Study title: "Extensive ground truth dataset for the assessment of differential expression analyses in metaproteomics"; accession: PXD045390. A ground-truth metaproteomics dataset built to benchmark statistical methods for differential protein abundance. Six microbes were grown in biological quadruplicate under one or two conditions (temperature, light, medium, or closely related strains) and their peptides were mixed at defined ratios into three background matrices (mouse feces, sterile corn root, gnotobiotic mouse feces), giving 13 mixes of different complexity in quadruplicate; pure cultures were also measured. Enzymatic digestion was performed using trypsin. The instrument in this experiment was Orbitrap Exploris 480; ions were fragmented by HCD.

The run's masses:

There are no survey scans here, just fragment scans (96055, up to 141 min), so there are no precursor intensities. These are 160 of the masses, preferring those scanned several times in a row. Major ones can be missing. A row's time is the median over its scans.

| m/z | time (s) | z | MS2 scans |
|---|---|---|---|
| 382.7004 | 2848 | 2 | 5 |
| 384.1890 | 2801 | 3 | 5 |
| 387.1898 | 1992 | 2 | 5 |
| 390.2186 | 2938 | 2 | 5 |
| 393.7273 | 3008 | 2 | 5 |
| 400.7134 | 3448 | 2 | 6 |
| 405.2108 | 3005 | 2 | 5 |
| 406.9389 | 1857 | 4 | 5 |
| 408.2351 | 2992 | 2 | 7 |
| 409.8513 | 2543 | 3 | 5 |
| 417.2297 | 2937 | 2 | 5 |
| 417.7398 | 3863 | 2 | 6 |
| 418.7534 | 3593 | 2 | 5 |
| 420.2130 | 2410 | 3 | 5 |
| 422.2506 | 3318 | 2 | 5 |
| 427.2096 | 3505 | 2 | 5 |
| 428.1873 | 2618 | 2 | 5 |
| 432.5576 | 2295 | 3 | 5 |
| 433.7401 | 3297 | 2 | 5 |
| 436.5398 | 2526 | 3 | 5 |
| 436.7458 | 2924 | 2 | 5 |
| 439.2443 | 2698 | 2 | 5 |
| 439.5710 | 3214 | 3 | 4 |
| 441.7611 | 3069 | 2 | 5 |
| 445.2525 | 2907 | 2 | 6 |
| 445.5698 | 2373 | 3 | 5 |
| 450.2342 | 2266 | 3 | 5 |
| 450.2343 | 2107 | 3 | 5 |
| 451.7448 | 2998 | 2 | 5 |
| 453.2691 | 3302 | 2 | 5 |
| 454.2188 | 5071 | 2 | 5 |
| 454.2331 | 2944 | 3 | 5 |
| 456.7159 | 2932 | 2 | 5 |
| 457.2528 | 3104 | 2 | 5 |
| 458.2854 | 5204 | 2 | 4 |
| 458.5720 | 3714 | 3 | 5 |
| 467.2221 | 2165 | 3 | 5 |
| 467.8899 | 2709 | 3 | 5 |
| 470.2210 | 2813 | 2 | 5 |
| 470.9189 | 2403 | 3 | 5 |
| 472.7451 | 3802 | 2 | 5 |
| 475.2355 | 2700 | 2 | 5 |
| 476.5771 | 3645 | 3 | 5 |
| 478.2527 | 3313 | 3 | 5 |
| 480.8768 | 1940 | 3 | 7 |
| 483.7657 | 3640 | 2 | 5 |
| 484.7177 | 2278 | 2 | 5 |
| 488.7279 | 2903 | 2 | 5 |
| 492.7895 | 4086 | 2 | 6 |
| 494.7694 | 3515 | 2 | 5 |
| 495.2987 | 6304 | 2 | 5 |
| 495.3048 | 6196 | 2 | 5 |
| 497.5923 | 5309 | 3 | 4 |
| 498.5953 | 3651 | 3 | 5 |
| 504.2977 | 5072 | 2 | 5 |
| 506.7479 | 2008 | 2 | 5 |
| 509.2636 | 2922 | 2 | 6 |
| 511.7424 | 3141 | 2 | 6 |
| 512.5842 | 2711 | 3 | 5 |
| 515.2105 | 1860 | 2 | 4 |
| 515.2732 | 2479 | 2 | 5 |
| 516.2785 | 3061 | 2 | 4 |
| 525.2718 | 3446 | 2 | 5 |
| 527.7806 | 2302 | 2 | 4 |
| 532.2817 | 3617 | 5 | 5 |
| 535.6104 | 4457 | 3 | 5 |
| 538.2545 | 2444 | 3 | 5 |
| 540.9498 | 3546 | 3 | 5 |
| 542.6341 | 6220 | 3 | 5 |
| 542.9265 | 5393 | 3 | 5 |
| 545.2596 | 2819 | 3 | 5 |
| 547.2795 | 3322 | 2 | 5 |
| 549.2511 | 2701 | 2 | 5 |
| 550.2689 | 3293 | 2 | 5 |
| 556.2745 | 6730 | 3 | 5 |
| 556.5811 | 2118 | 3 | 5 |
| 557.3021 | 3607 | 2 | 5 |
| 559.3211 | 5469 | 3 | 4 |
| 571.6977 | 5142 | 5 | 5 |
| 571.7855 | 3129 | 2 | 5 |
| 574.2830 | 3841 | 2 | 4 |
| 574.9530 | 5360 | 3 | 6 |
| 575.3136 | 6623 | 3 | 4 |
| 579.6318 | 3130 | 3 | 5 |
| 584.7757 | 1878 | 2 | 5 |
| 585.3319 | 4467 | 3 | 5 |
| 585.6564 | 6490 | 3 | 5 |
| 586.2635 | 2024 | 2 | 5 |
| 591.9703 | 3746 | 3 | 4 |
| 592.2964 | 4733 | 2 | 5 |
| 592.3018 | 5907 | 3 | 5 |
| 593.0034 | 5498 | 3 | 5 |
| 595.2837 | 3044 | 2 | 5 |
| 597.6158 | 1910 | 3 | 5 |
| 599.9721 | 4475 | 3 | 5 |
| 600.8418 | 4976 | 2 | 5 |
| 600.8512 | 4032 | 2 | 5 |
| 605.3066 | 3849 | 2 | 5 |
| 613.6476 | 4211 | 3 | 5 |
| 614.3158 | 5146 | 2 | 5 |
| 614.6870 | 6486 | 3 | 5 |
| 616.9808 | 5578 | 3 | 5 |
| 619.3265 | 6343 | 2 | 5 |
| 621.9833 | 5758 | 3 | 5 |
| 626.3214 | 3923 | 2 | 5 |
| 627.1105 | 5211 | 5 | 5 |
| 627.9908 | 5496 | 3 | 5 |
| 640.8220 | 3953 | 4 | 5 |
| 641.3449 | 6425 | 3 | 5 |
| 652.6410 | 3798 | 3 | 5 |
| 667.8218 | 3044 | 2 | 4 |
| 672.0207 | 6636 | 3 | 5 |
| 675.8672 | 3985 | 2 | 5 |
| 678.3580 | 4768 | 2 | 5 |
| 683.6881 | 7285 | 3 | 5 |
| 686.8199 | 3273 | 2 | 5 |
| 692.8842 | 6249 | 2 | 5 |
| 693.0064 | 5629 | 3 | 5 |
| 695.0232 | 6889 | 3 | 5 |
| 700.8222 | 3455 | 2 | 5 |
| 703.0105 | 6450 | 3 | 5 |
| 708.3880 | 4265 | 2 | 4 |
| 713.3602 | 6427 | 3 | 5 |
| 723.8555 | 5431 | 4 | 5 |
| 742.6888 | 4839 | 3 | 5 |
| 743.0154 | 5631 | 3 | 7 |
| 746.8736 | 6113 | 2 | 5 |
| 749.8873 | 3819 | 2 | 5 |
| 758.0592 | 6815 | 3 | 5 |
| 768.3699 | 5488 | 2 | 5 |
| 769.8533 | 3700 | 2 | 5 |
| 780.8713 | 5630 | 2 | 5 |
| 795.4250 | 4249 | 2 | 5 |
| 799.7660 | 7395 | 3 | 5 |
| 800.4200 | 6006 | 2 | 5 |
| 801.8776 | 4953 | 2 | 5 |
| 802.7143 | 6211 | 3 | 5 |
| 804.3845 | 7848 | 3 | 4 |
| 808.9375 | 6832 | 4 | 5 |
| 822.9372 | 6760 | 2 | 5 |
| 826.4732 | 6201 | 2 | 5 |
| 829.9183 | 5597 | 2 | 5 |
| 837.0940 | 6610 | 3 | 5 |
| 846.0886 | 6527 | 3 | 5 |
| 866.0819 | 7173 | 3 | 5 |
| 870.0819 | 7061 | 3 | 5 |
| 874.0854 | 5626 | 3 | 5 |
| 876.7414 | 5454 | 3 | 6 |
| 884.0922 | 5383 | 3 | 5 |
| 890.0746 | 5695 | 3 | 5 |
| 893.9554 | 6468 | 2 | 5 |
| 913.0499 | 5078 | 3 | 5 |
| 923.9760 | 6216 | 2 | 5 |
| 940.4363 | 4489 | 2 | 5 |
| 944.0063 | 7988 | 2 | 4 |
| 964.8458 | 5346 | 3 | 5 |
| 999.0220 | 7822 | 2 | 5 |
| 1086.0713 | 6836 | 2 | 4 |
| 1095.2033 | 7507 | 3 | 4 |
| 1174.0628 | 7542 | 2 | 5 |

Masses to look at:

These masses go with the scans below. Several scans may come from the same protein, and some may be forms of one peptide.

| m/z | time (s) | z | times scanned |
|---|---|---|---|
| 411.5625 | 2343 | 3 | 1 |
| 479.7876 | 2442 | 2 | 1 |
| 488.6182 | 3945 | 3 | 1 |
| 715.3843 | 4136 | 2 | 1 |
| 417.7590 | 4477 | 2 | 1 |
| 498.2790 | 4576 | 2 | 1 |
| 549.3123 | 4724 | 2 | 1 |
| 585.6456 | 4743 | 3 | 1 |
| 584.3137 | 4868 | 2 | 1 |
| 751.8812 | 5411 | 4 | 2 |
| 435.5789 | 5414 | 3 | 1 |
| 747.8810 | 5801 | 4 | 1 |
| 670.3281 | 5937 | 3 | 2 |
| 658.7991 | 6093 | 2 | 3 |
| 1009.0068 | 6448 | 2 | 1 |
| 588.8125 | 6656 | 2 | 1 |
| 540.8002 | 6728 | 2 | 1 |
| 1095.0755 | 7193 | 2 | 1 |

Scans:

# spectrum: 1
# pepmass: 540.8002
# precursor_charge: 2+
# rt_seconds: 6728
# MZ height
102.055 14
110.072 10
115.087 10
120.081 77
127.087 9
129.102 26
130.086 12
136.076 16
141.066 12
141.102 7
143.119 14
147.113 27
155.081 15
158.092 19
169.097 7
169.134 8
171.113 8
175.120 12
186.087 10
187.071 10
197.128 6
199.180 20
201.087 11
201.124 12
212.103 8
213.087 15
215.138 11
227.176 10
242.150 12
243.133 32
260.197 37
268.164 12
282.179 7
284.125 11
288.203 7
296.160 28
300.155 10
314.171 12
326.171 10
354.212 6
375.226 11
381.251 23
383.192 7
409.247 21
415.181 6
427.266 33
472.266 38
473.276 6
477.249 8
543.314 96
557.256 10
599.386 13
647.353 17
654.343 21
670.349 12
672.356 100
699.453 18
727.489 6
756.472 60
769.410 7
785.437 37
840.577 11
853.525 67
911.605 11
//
Hits: {"[Gln->pyro-Glu]-QALLEAPDLK": "very high"}
Matched peaks:
102.055  imm(E)
129.102  y1-H2O
130.086  y1-NH3
147.113  y1
155.081  a2
260.197  y2
268.164  a3
284.125  internal APD
296.160  b3
314.171  internal LEA
326.171  internal PDL
375.226  y3
381.251  a4
409.247  b4
543.314  y5
654.343  y6-H2O
672.356  y6
785.437  y7

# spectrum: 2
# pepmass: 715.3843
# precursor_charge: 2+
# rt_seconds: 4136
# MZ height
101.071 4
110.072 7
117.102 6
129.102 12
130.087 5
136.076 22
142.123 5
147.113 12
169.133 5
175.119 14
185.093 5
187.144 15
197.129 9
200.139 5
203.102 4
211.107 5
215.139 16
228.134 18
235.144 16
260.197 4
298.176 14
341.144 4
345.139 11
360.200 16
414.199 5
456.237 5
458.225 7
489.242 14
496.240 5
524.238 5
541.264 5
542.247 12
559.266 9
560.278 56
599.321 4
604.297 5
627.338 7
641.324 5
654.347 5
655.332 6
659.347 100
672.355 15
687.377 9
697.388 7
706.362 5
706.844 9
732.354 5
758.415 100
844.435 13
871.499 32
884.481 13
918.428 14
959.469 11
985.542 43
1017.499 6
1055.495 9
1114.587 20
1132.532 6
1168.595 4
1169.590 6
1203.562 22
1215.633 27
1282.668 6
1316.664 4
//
Hits: {"LTTENLVVAEGQR": "very high"}
Matched peaks:
101.071  imm(Q)
175.119  y1
185.093  internal TT-H2O
187.144  a2
197.129  b2-H2O
203.102  internal TT
215.139  b2
298.176  b3-H2O
345.139  internal TEN
360.200  y3
458.225  internal TENL
489.242  y4
541.264  b5-H2O
542.247  b5-NH3
559.266  b5
560.278  y5
654.347  b6-H2O
655.332  b6-NH3
659.347  y6
672.355  b6
758.415  y7
871.499  y8
985.542  y9
1114.587  y10
1215.633  y11
Likely interfering peptide: VQADVWQADDGVK, 2+, precursor 715.85. Ions: y1 147.113, b2 228.134, b4 414.199, y6 604.297, y7 732.354, y8 918.428, y9 1017.499, y10 1132.532, y11 1203.562

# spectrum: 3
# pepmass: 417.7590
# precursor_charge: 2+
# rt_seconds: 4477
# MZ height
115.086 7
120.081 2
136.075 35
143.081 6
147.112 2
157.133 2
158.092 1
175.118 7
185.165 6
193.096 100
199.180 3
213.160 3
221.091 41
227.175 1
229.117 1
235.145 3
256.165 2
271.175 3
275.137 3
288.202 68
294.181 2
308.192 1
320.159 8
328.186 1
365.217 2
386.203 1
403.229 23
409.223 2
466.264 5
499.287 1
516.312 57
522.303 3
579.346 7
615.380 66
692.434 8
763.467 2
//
Hits: {"AALLTAFK": "high"}
Matched peaks:
115.086  a2
120.081  imm(F)
143.081  b2
147.112  y1
256.165  b3
294.181  y2
365.217  y3
466.264  y4
579.346  y5
692.434  y6
763.467  y7

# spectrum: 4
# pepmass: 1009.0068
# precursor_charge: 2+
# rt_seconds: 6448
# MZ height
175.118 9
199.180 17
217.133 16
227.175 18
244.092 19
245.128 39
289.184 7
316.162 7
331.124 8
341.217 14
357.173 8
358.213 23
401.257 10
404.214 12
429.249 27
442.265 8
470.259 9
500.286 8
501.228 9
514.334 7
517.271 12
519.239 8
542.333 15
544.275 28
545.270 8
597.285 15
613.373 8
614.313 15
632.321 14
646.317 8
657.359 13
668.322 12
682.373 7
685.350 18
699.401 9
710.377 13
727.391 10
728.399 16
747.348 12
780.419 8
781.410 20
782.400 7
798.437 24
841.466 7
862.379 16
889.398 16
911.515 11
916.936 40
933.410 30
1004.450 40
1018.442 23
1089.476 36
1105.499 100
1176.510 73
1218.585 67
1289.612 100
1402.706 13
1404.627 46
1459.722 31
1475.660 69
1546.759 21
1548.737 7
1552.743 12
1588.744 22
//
Hits: {"IAPFIADLSAENEEGAVDR": "high"}
Matched peaks:
175.118  y1
358.213  internal PFI
401.257  a4
429.249  b4
517.271  y5
542.333  b5
544.275  internal PFIAD
613.373  b6
646.317  y6
657.359  internal PFIADL
710.377  b7-H2O
728.399  b7
841.466  b8
889.398  y8
916.936  y17++
1018.442  y9
1089.476  y10
1176.510  y11
1289.612  y12
1404.627  y13
1475.660  y14
1588.744  y15
Likely interfering peptide: ILNESGLAITAADDLDDAAK, 2+, precursor 1008.51. Ions: b2 227.175, y3 289.184, b3 341.217, y4 404.214, b4 470.259, y5 519.239, b6 614.313, y6 632.321, y7 747.348, b8 798.437, y8 862.379, b9 911.515, y9 933.410, y10 1004.450, y11 1105.499, y12 1218.585, y14 1402.706, y15 1459.722, y16 1546.759

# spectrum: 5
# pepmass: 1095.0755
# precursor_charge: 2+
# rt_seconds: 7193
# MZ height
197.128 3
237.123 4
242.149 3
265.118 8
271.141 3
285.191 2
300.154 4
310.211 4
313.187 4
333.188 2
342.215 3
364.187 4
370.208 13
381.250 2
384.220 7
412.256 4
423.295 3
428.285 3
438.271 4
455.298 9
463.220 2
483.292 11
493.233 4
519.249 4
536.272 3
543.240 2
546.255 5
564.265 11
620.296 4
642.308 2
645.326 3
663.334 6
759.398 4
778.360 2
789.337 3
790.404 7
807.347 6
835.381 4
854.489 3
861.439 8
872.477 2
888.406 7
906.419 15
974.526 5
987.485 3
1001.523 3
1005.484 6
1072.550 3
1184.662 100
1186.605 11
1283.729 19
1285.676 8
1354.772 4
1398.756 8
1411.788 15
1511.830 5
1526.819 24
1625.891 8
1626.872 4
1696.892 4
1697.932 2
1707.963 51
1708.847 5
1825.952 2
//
Hits: {"TYVEAVDGAVPIIAGITGEGTR": "very high"}
Matched peaks:
197.128  internal VP
237.123  a2
265.118  b2
300.154  internal VEA
310.211  internal VPI
333.188  y3
364.187  b3
381.250  internal AVPI
423.295  internal VPII
463.220  internal YVEA
493.233  b4
519.249  y5
536.272  a5
546.255  b5-H2O
564.265  b5
620.296  y6
645.326  b6-H2O
663.334  b6
778.360  b7
790.404  y8
835.381  b8
861.439  y9
888.406  b9-H2O
906.419  b9
974.526  y10
987.485  b10-H2O
1005.484  b10
1184.662  y12
1283.729  y13
1354.772  y14
1411.788  y15
1526.819  y16
1625.891  y17
1825.952  y19
Likely interfering peptide: AVAAGIPVILVNAEINQEGLAK, 2+, precursor 1095.63. Ions: b3 242.149, b4 313.187, b5 370.208, b6 483.292, y7 759.398, y8 872.477, y9 1001.523, y11 1186.605, y12 1285.676, y13 1398.756, y16 1707.963

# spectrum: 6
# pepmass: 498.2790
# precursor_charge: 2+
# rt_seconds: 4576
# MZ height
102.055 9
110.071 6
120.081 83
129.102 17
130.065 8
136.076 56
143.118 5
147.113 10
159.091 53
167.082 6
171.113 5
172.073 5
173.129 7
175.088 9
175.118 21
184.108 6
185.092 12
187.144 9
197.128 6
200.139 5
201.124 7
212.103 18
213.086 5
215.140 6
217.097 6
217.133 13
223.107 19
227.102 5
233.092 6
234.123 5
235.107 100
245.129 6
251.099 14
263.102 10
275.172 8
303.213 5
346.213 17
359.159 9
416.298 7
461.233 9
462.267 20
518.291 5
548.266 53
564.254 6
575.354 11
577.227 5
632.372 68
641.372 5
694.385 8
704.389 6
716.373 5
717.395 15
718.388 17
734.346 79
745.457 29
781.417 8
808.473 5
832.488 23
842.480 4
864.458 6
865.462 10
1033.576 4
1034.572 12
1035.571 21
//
Hits: {"YSIGISSLR": "very high"}
Matched peaks:
136.076  imm(Y)
175.118  y1
223.107  a2
233.092  b2-H2O
251.099  b2
462.267  y4
575.354  y5
632.372  y6
745.457  y7
832.488  y8

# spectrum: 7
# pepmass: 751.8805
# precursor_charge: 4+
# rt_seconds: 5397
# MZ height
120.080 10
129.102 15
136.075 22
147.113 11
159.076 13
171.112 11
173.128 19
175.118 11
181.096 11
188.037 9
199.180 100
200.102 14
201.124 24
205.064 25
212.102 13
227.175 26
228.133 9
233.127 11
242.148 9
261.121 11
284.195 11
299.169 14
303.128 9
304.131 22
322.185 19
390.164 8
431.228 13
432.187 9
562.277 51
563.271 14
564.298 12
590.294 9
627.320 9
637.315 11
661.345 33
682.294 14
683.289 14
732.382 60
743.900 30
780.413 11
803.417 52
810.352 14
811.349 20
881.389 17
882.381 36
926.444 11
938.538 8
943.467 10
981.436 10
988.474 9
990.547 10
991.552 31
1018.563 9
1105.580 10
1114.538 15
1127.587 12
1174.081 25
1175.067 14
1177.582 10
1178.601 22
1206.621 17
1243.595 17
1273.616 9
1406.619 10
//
Hits: {"LIGM[Oxidation]VQPALGEHEDKGGEPNLAAVGC[Carbamidomethyl]LGR": "high"}
Matched peaks:
175.118  y1
199.180  a2
227.175  b2
228.133  internal AVG
242.148  internal ALG
284.195  b3
299.169  internal NLA
304.131  internal GM[Oxidation]V
431.228  b4
432.187  internal GM[Oxidation]VQ
562.277  y5
564.298  y11++
627.320  y18+++
661.345  y6
732.382  y7
803.417  y8
1127.587  y11
1174.081  y23++
Likely interfering peptide: ASGSVVVAHYAGATVAQMNDFR, 3+, precursor 751.03. Ions: b2 159.076, b4 303.128, y2 322.185, y5 682.294, y6 810.352, y7 881.389

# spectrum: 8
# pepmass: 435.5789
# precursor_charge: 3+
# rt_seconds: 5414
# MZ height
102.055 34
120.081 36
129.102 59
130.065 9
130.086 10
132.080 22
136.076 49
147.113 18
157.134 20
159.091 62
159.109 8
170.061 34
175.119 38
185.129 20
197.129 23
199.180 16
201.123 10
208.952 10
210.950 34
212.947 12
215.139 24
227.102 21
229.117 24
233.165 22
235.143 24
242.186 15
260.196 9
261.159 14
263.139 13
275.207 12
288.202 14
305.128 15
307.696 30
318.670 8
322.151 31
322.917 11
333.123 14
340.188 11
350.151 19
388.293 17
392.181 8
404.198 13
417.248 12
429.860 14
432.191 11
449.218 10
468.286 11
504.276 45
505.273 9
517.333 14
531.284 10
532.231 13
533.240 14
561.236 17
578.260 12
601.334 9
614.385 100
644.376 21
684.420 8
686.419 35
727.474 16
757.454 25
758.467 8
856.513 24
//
Hits: {"WYVEIPELKK": "very high"}
Matched peaks:
102.055  imm(E)
129.102  y1-H2O
130.086  y1-NH3
136.076  imm(Y)
147.113  y1
159.091  imm(W)
275.207  y2
307.696  y5++
322.151  a2
340.188  internal EIP
350.151  b2
388.293  y3
392.181  internal YVE
449.218  b3
517.333  y4
578.260  b4
614.385  y5
727.474  y6
856.513  y7

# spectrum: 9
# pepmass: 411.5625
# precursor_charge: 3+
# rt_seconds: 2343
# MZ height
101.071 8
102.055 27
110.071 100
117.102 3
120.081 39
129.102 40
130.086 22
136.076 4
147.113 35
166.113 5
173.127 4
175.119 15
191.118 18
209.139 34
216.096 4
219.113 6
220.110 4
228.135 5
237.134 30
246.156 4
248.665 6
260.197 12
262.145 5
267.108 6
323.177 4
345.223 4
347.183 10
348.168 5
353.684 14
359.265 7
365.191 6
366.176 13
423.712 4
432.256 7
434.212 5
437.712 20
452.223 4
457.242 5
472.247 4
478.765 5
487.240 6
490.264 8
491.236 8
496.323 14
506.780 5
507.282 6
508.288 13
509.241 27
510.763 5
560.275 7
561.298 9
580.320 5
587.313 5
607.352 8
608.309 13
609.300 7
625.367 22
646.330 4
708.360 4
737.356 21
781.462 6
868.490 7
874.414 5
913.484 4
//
Hits: {"HVQSGVEHVLK": "very high"}
Matched peaks:
101.071  imm(Q)
102.055  imm(E)
110.071  imm(H)
129.102  y1-H2O
130.086  y1-NH3
147.113  y1
209.139  a2
216.096  internal QS
228.135  internal VQ
237.134  b2
248.665  y4++
260.197  y2
267.108  internal EH
347.183  b3-H2O
348.168  b3-NH3
359.265  y3
365.191  b3
366.176  internal VEH
434.212  b4-H2O
437.712  b8++
452.223  b4
487.240  b9++
490.264  y9-NH3++
491.236  b5-H2O
496.323  y4
509.241  b5
580.320  a6
607.352  y5-H2O
608.309  b6
625.367  y5
737.356  b7
781.462  y7
868.490  y8
874.414  b8

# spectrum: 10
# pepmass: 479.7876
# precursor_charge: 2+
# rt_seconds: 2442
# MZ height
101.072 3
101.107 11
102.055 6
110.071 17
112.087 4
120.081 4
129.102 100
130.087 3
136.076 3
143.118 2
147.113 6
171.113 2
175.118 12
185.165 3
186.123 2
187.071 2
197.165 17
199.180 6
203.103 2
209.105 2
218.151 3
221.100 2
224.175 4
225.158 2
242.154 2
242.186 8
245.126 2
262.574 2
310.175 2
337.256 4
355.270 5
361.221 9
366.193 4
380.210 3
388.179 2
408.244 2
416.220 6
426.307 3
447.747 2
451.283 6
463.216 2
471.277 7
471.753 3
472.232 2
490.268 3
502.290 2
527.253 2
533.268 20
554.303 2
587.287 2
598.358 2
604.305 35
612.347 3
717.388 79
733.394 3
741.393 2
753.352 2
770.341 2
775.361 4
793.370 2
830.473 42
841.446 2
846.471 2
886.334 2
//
Hits: {"KLLAGDVSR": "very high"}
Matched peaks:
101.107  a1
112.087  imm(R-NH3)
175.118  y1
224.175  b2-H2O
225.158  b2-NH3
242.186  b2
245.126  y2-NH3
355.270  b3
361.221  y3
426.307  b4
471.277  parent-NH3++
533.268  y5
598.358  b6
604.305  y6
717.388  y7
830.473  y8

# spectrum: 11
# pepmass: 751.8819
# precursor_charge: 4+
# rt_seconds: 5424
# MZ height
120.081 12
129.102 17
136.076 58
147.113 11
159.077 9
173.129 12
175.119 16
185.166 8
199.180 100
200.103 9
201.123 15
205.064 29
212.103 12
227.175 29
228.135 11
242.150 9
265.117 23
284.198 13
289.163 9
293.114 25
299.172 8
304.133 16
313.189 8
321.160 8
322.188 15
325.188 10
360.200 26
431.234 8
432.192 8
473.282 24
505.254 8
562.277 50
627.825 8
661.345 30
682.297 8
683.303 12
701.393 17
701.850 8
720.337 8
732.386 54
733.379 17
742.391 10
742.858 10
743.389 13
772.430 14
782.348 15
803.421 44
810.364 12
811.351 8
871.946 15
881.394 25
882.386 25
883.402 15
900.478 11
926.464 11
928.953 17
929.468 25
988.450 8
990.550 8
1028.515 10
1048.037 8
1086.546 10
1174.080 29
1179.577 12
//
Same precursor as scan 7 and at about the same time. Shared peaks include scan 7's b3, b4, y1, y5, y6, y7, y8 and y23++.
Hits: {"LIGM[Oxidation]VQPALGEHEDKGGEPNLAAVGC[Carbamidomethyl]LGR": "high"}
Matched peaks:
175.119  y1
199.180  a2
227.175  b2
228.135  internal AVG
242.150  internal ALG
284.198  b3
299.172  internal NLA
304.133  internal GM[Oxidation]V
325.188  internal VQP
431.234  b4
432.192  internal GM[Oxidation]VQ
505.254  y4
562.277  y5
661.345  y6
732.386  y7
803.421  y8
1174.080  y23++

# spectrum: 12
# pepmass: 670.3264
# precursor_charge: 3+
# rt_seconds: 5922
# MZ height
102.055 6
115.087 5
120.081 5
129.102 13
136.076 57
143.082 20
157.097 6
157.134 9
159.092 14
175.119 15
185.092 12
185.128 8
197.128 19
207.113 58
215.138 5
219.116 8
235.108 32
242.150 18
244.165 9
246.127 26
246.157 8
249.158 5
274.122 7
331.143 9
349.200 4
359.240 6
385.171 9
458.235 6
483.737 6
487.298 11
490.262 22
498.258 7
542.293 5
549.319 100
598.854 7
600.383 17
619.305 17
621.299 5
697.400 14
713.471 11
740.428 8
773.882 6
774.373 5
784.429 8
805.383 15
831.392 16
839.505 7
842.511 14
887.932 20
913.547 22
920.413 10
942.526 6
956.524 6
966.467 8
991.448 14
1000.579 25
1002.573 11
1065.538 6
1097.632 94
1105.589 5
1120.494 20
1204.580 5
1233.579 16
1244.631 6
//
Hits: {"AYLDANKLEADWESVER": "very high"}
Matched peaks:
102.055  imm(E)
136.076  imm(Y)
159.092  imm(W)
175.119  y1
207.113  a2
235.108  b2
490.262  y4
619.305  y5
773.882  y13++
805.383  y6
831.392  y14++
887.932  y15++
920.413  y7
991.448  y8
1120.494  y9
1204.580  b11
1233.579  y10
Likely interfering peptide: AAVPSAELLQAIR, 2+, precursor 669.89. Ions: b2 143.082, b3 242.150, y3 359.240, y4 487.298, y5 600.383, y6 713.471, y7 842.511, y8 913.547, y9 1000.579, y10 1097.632

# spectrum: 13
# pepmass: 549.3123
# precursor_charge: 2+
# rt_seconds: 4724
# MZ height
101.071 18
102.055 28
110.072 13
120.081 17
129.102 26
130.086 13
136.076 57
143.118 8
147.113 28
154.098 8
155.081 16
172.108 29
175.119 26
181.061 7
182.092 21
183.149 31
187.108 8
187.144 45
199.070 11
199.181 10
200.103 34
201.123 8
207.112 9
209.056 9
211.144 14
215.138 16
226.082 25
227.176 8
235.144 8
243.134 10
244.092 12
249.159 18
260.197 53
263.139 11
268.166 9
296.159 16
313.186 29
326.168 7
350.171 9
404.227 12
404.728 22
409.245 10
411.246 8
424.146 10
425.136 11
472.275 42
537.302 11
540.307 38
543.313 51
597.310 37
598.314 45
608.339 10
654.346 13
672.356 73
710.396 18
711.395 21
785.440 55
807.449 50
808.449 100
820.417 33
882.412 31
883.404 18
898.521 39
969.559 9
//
Compared with scan 1, the neutral mass is about 17.02 Da heavier. Shared peaks include scan 1's y1, y2, y5, y6 and y7. Shifted by that mass: that scan's b3 to 313.186.
Hits: {"QALLEAPDLK": "very high"}
Matched peaks:
101.071  a1
102.055  imm(E)
129.102  y1-H2O
130.086  y1-NH3
147.113  y1
172.108  a2
182.092  b2-H2O
199.181  internal LL-CO
200.103  b2
215.138  internal LE-CO
227.176  internal LL
243.134  internal LE
260.197  y2
296.159  b3-NH3
313.186  b3
326.168  internal PDL
409.245  b4-NH3
472.275  y4
537.302  b5-H2O
540.307  parent-H2O++
543.313  y5
608.339  b6-H2O
654.346  y6-H2O
672.356  y6
785.440  y7
820.417  b8-H2O
898.521  y8
969.559  y9
Likely interfering peptide: ENESVYIPLGEVHR, 3+, precursor 547.95. Ions: y1 175.119, b2 244.092, y3 411.246, y5 597.310, y6 710.396, y7 807.449

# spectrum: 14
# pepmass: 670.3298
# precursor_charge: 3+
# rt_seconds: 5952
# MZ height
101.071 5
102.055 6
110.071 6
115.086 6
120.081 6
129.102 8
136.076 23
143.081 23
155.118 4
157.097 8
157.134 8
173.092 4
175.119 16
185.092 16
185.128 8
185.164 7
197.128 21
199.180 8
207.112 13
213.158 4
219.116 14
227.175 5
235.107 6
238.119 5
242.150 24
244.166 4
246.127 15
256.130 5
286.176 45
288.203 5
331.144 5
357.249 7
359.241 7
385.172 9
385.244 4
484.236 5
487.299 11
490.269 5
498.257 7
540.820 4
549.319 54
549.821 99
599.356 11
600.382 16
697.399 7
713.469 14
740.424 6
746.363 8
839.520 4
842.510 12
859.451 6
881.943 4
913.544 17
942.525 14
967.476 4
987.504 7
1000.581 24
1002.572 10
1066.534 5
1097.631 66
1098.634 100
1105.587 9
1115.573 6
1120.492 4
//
Same precursor as scan 12. Shared peaks include that scan's b2, y1, y4 and y9.
Hits: {"AYLDANKLEADWESVER": "high"}
Matched peaks:
102.055  imm(E)
136.076  imm(Y)
175.119  y1
207.112  a2
235.107  b2
490.269  y4
1120.492  y9
Likely interfering peptide: AAVPSAELLQAIR, 2+, precursor 669.89. Ions: b2 143.081, b3 242.150, y2 288.203, y3 359.241, y4 487.299, y5 600.382, y6 713.469, y7 842.510, y8 913.544, y9 1000.581, y10 1097.631

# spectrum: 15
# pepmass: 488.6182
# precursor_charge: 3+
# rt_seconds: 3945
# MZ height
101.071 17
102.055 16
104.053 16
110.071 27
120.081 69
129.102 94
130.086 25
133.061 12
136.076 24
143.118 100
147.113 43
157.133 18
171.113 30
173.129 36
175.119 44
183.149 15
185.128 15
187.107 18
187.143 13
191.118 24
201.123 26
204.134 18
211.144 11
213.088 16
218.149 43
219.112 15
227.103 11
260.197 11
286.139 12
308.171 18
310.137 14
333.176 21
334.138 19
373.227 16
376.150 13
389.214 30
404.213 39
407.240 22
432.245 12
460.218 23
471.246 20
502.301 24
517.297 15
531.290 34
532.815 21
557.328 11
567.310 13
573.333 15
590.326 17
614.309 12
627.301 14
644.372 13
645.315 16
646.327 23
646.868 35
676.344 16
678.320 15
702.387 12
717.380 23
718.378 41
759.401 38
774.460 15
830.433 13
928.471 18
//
Hits: {"GILDHATIREPLK selected as M+1": "high"}
Matched peaks:
102.055  imm(E)
110.071  imm(H)
129.102  y1-H2O
130.086  y1-NH3
143.118  a2
147.113  y1
171.113  b2
260.197  y2
532.815  y9++
590.326  y10++
646.868  y11++

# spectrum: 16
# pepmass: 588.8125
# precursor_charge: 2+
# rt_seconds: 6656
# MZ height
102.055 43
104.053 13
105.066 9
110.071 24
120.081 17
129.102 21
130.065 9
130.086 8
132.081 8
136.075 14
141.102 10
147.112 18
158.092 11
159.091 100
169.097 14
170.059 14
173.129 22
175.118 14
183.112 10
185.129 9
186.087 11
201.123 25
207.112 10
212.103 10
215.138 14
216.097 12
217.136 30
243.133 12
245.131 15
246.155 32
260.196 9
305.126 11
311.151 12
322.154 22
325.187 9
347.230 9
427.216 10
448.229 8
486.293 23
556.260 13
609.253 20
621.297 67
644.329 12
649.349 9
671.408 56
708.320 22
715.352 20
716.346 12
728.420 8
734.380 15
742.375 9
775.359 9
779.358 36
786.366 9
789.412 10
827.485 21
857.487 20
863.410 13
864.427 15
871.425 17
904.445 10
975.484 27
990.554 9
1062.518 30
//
Compared with scan 8, this peptide measures about 128.10 Da lighter. Shared peaks include that scan's y1. Moved by the same mass: scan 8's y3 to 260.196 (y2 here), y5 to 486.293 (y4 here), y7 to 728.420 (y6 here).
Hits: {"WYVEIPELK": "high"}
Matched peaks:
102.055  imm(E)
129.102  y1-H2O
130.086  y1-NH3
136.075  imm(Y)
147.112  y1
159.091  imm(W)
260.196  y2
322.154  a2
486.293  y4
728.420  y6
827.485  y7
990.554  y8

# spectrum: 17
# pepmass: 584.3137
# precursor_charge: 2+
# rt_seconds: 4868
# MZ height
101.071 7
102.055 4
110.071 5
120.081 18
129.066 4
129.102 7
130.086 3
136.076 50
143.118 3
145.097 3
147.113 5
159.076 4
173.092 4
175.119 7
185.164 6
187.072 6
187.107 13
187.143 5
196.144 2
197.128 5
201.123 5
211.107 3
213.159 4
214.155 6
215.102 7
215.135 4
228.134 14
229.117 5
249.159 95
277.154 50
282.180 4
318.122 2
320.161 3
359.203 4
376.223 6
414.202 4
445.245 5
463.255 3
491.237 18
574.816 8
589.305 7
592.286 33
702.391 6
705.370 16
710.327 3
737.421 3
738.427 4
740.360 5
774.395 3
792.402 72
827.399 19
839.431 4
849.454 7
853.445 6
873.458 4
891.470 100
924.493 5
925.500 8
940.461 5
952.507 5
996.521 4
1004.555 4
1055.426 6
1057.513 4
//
Hits: {"YIVSLTGVC[Carbamidomethyl]R": "very high"}
Matched peaks:
136.076  imm(Y)
159.076  internal TG
175.119  y1
185.164  internal IV-CO
187.107  internal VS
201.123  internal SL
213.159  internal IV
249.159  a2
277.154  b2
318.122  y2-NH3
376.223  b3
445.245  b4-H2O
463.255  b4
491.237  y4
592.286  y5
705.370  y6
774.395  y7-H2O
792.402  y7
873.458  y8-H2O
891.470  y8
1004.555  y9

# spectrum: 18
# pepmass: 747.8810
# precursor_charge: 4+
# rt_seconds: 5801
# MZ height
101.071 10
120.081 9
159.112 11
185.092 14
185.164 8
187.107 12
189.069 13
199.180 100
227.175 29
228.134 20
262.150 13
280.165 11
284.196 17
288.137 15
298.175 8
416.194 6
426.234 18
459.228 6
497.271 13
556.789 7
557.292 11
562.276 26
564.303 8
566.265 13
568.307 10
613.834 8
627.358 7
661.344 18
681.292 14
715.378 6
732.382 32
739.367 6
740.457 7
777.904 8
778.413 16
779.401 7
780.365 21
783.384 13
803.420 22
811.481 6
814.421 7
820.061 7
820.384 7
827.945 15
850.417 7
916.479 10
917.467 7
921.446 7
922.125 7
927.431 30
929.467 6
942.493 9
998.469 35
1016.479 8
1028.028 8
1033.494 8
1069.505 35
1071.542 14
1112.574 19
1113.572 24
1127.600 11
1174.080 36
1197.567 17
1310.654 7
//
Relative to scan 7, the neutral mass is about 16.00 Da lighter. The peaks in common include scan 7's b3, y5, y6, y7, y8, y11, y11++ and y23++.
Hits: {"LIGMVQPALGEHEDKGGEPNLAAVGC[Carbamidomethyl]LGR": "high"}
Matched peaks:
101.071  imm(Q)
199.180  a2
227.175  b2
228.134  internal AVG
284.196  b3
288.137  internal GMV
416.194  internal GMVQ
562.276  y5
564.303  y11++
661.344  y6
732.382  y7
803.420  y8
921.446  y27+++
1033.494  y20++
1127.600  y11
1174.080  y23++

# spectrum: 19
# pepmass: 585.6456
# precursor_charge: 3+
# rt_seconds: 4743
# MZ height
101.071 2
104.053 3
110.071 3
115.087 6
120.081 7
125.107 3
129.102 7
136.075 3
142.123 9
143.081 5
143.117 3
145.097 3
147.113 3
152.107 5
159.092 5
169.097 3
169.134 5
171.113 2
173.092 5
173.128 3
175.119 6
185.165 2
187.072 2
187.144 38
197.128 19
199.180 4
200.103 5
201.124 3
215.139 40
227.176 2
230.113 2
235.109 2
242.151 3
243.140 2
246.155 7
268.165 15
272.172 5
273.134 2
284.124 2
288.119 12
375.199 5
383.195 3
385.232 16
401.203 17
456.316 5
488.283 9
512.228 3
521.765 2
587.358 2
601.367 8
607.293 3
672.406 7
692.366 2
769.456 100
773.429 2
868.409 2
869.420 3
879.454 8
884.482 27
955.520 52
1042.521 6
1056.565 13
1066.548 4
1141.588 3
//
Hits: {"AAGATGALVYPNHGWLR selected as M+1": "low"}
Matched peaks:
110.071  imm(H)
115.087  a2
136.075  imm(Y)
143.081  b2
159.092  imm(W)
175.119  y1
200.103  b3
383.195  y6-NH3++
521.765  y8++
879.454  y7
1042.521  y8
1141.588  y9

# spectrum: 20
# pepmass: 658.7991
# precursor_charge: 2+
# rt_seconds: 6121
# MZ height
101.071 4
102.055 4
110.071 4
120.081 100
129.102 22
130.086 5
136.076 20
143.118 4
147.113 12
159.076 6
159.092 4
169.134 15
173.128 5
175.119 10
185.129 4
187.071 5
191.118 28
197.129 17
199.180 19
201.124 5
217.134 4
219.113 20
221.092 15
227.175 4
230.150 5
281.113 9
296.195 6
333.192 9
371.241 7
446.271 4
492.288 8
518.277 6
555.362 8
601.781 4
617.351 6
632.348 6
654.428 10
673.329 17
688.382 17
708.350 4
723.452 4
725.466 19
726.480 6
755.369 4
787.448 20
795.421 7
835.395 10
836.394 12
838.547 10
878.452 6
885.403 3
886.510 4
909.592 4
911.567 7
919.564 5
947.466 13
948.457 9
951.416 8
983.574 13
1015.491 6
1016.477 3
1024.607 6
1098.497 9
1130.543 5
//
Hits: unidentified
Some peaks fit a peptide that may have been co-isolated: YGADALAVAIPVR, 2+, precursor 658.37. Ions: y1 175.119, b2 221.092, y3 371.241, y5 555.362, y6 654.428, y7 725.466, y8 838.547, y9 909.592

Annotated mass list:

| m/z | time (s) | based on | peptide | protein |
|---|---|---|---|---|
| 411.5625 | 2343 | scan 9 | HVQSGVEHVLK | GntR family transcriptional regulator (Q1M6W4) |
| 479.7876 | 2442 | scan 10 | KLLAGDVSR | GntR family transcriptional regulator (Q1M6W4) |
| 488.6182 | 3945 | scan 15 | GILDHATIREPLK selected as M+1 | Similar to dihydrodipicolinate synthase (Q1MD94) |
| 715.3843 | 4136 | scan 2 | LTTENLVVAEGQR | GntR family transcriptional regulator (Q1M6W4) |
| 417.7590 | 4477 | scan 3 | AALLTAFK | ATP-dependent protease (Q1MAI5) |
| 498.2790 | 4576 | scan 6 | YSIGISSLR | GntR family transcriptional regulator (Q1M6W4) |
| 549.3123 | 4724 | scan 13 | QALLEAPDLK | ATP-dependent protease (Q1MAI5) |
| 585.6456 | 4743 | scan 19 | AAGATGALVYPNHGWLR selected as M+1 (uncertain) | Similar to dihydrodipicolinate synthase (Q1MD94), if the peptide is right |
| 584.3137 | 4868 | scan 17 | YIVSLTGVC[Carbamidomethyl]R | ATP-dependent protease (Q1MAI5) |
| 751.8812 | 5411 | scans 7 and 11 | LIGM[Oxidation]VQPALGEHEDKGGEPNLAAVGC[Carbamidomethyl]LGR | ATP-dependent protease (Q1MAI5) |
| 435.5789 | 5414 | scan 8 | WYVEIPELKK | Similar to dihydrodipicolinate synthase (Q1MD94) |
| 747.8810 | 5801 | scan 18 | LIGMVQPALGEHEDKGGEPNLAAVGC[Carbamidomethyl]LGR | ATP-dependent protease (Q1MAI5) |
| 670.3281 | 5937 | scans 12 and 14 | AYLDANKLEADWESVER | ATP-dependent protease (Q1MAI5) |
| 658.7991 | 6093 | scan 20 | no label | - |
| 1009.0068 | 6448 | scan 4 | IAPFIADLSAENEEGAVDR | ATP-dependent protease (Q1MAI5) |
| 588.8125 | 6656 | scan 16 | WYVEIPELK | Similar to dihydrodipicolinate synthase (Q1MD94) |
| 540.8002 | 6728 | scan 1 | [Gln->pyro-Glu]-QALLEAPDLK | ATP-dependent protease (Q1MAI5) |
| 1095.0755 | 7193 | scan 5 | TYVEAVDGAVPIIAGITGEGTR | Similar to dihydrodipicolinate synthase (Q1MD94) |

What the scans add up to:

- Scans 1, 3, 4, 7, 11, 12, 13, 14, 17 and 18: 6 peptides of ATP-dependent protease (RL4570, Q1MAI5, Rhizobium johnstonii). These scans cover residues 61-89, 101-110, 128-171 and 193-202 of its 228 residues.
- Scans 2, 6, 9 and 10: 4 peptides of GntR family transcriptional regulator (pRL110073, Q1M6W4, Rhizobium johnstonii). These scans cover residues 44-52, 58-70, 125-133 and 209-219 of its 224 residues.
- Scans 5, 8, 15 and 16: 4 peptides of Similar to dihydrodipicolinate synthase (RL3594, Q1MD94, Rhizobium johnstonii). These scans cover residues 67-88, 178-187 and 274-286 of its 315 residues. Scan 19 may belong here too.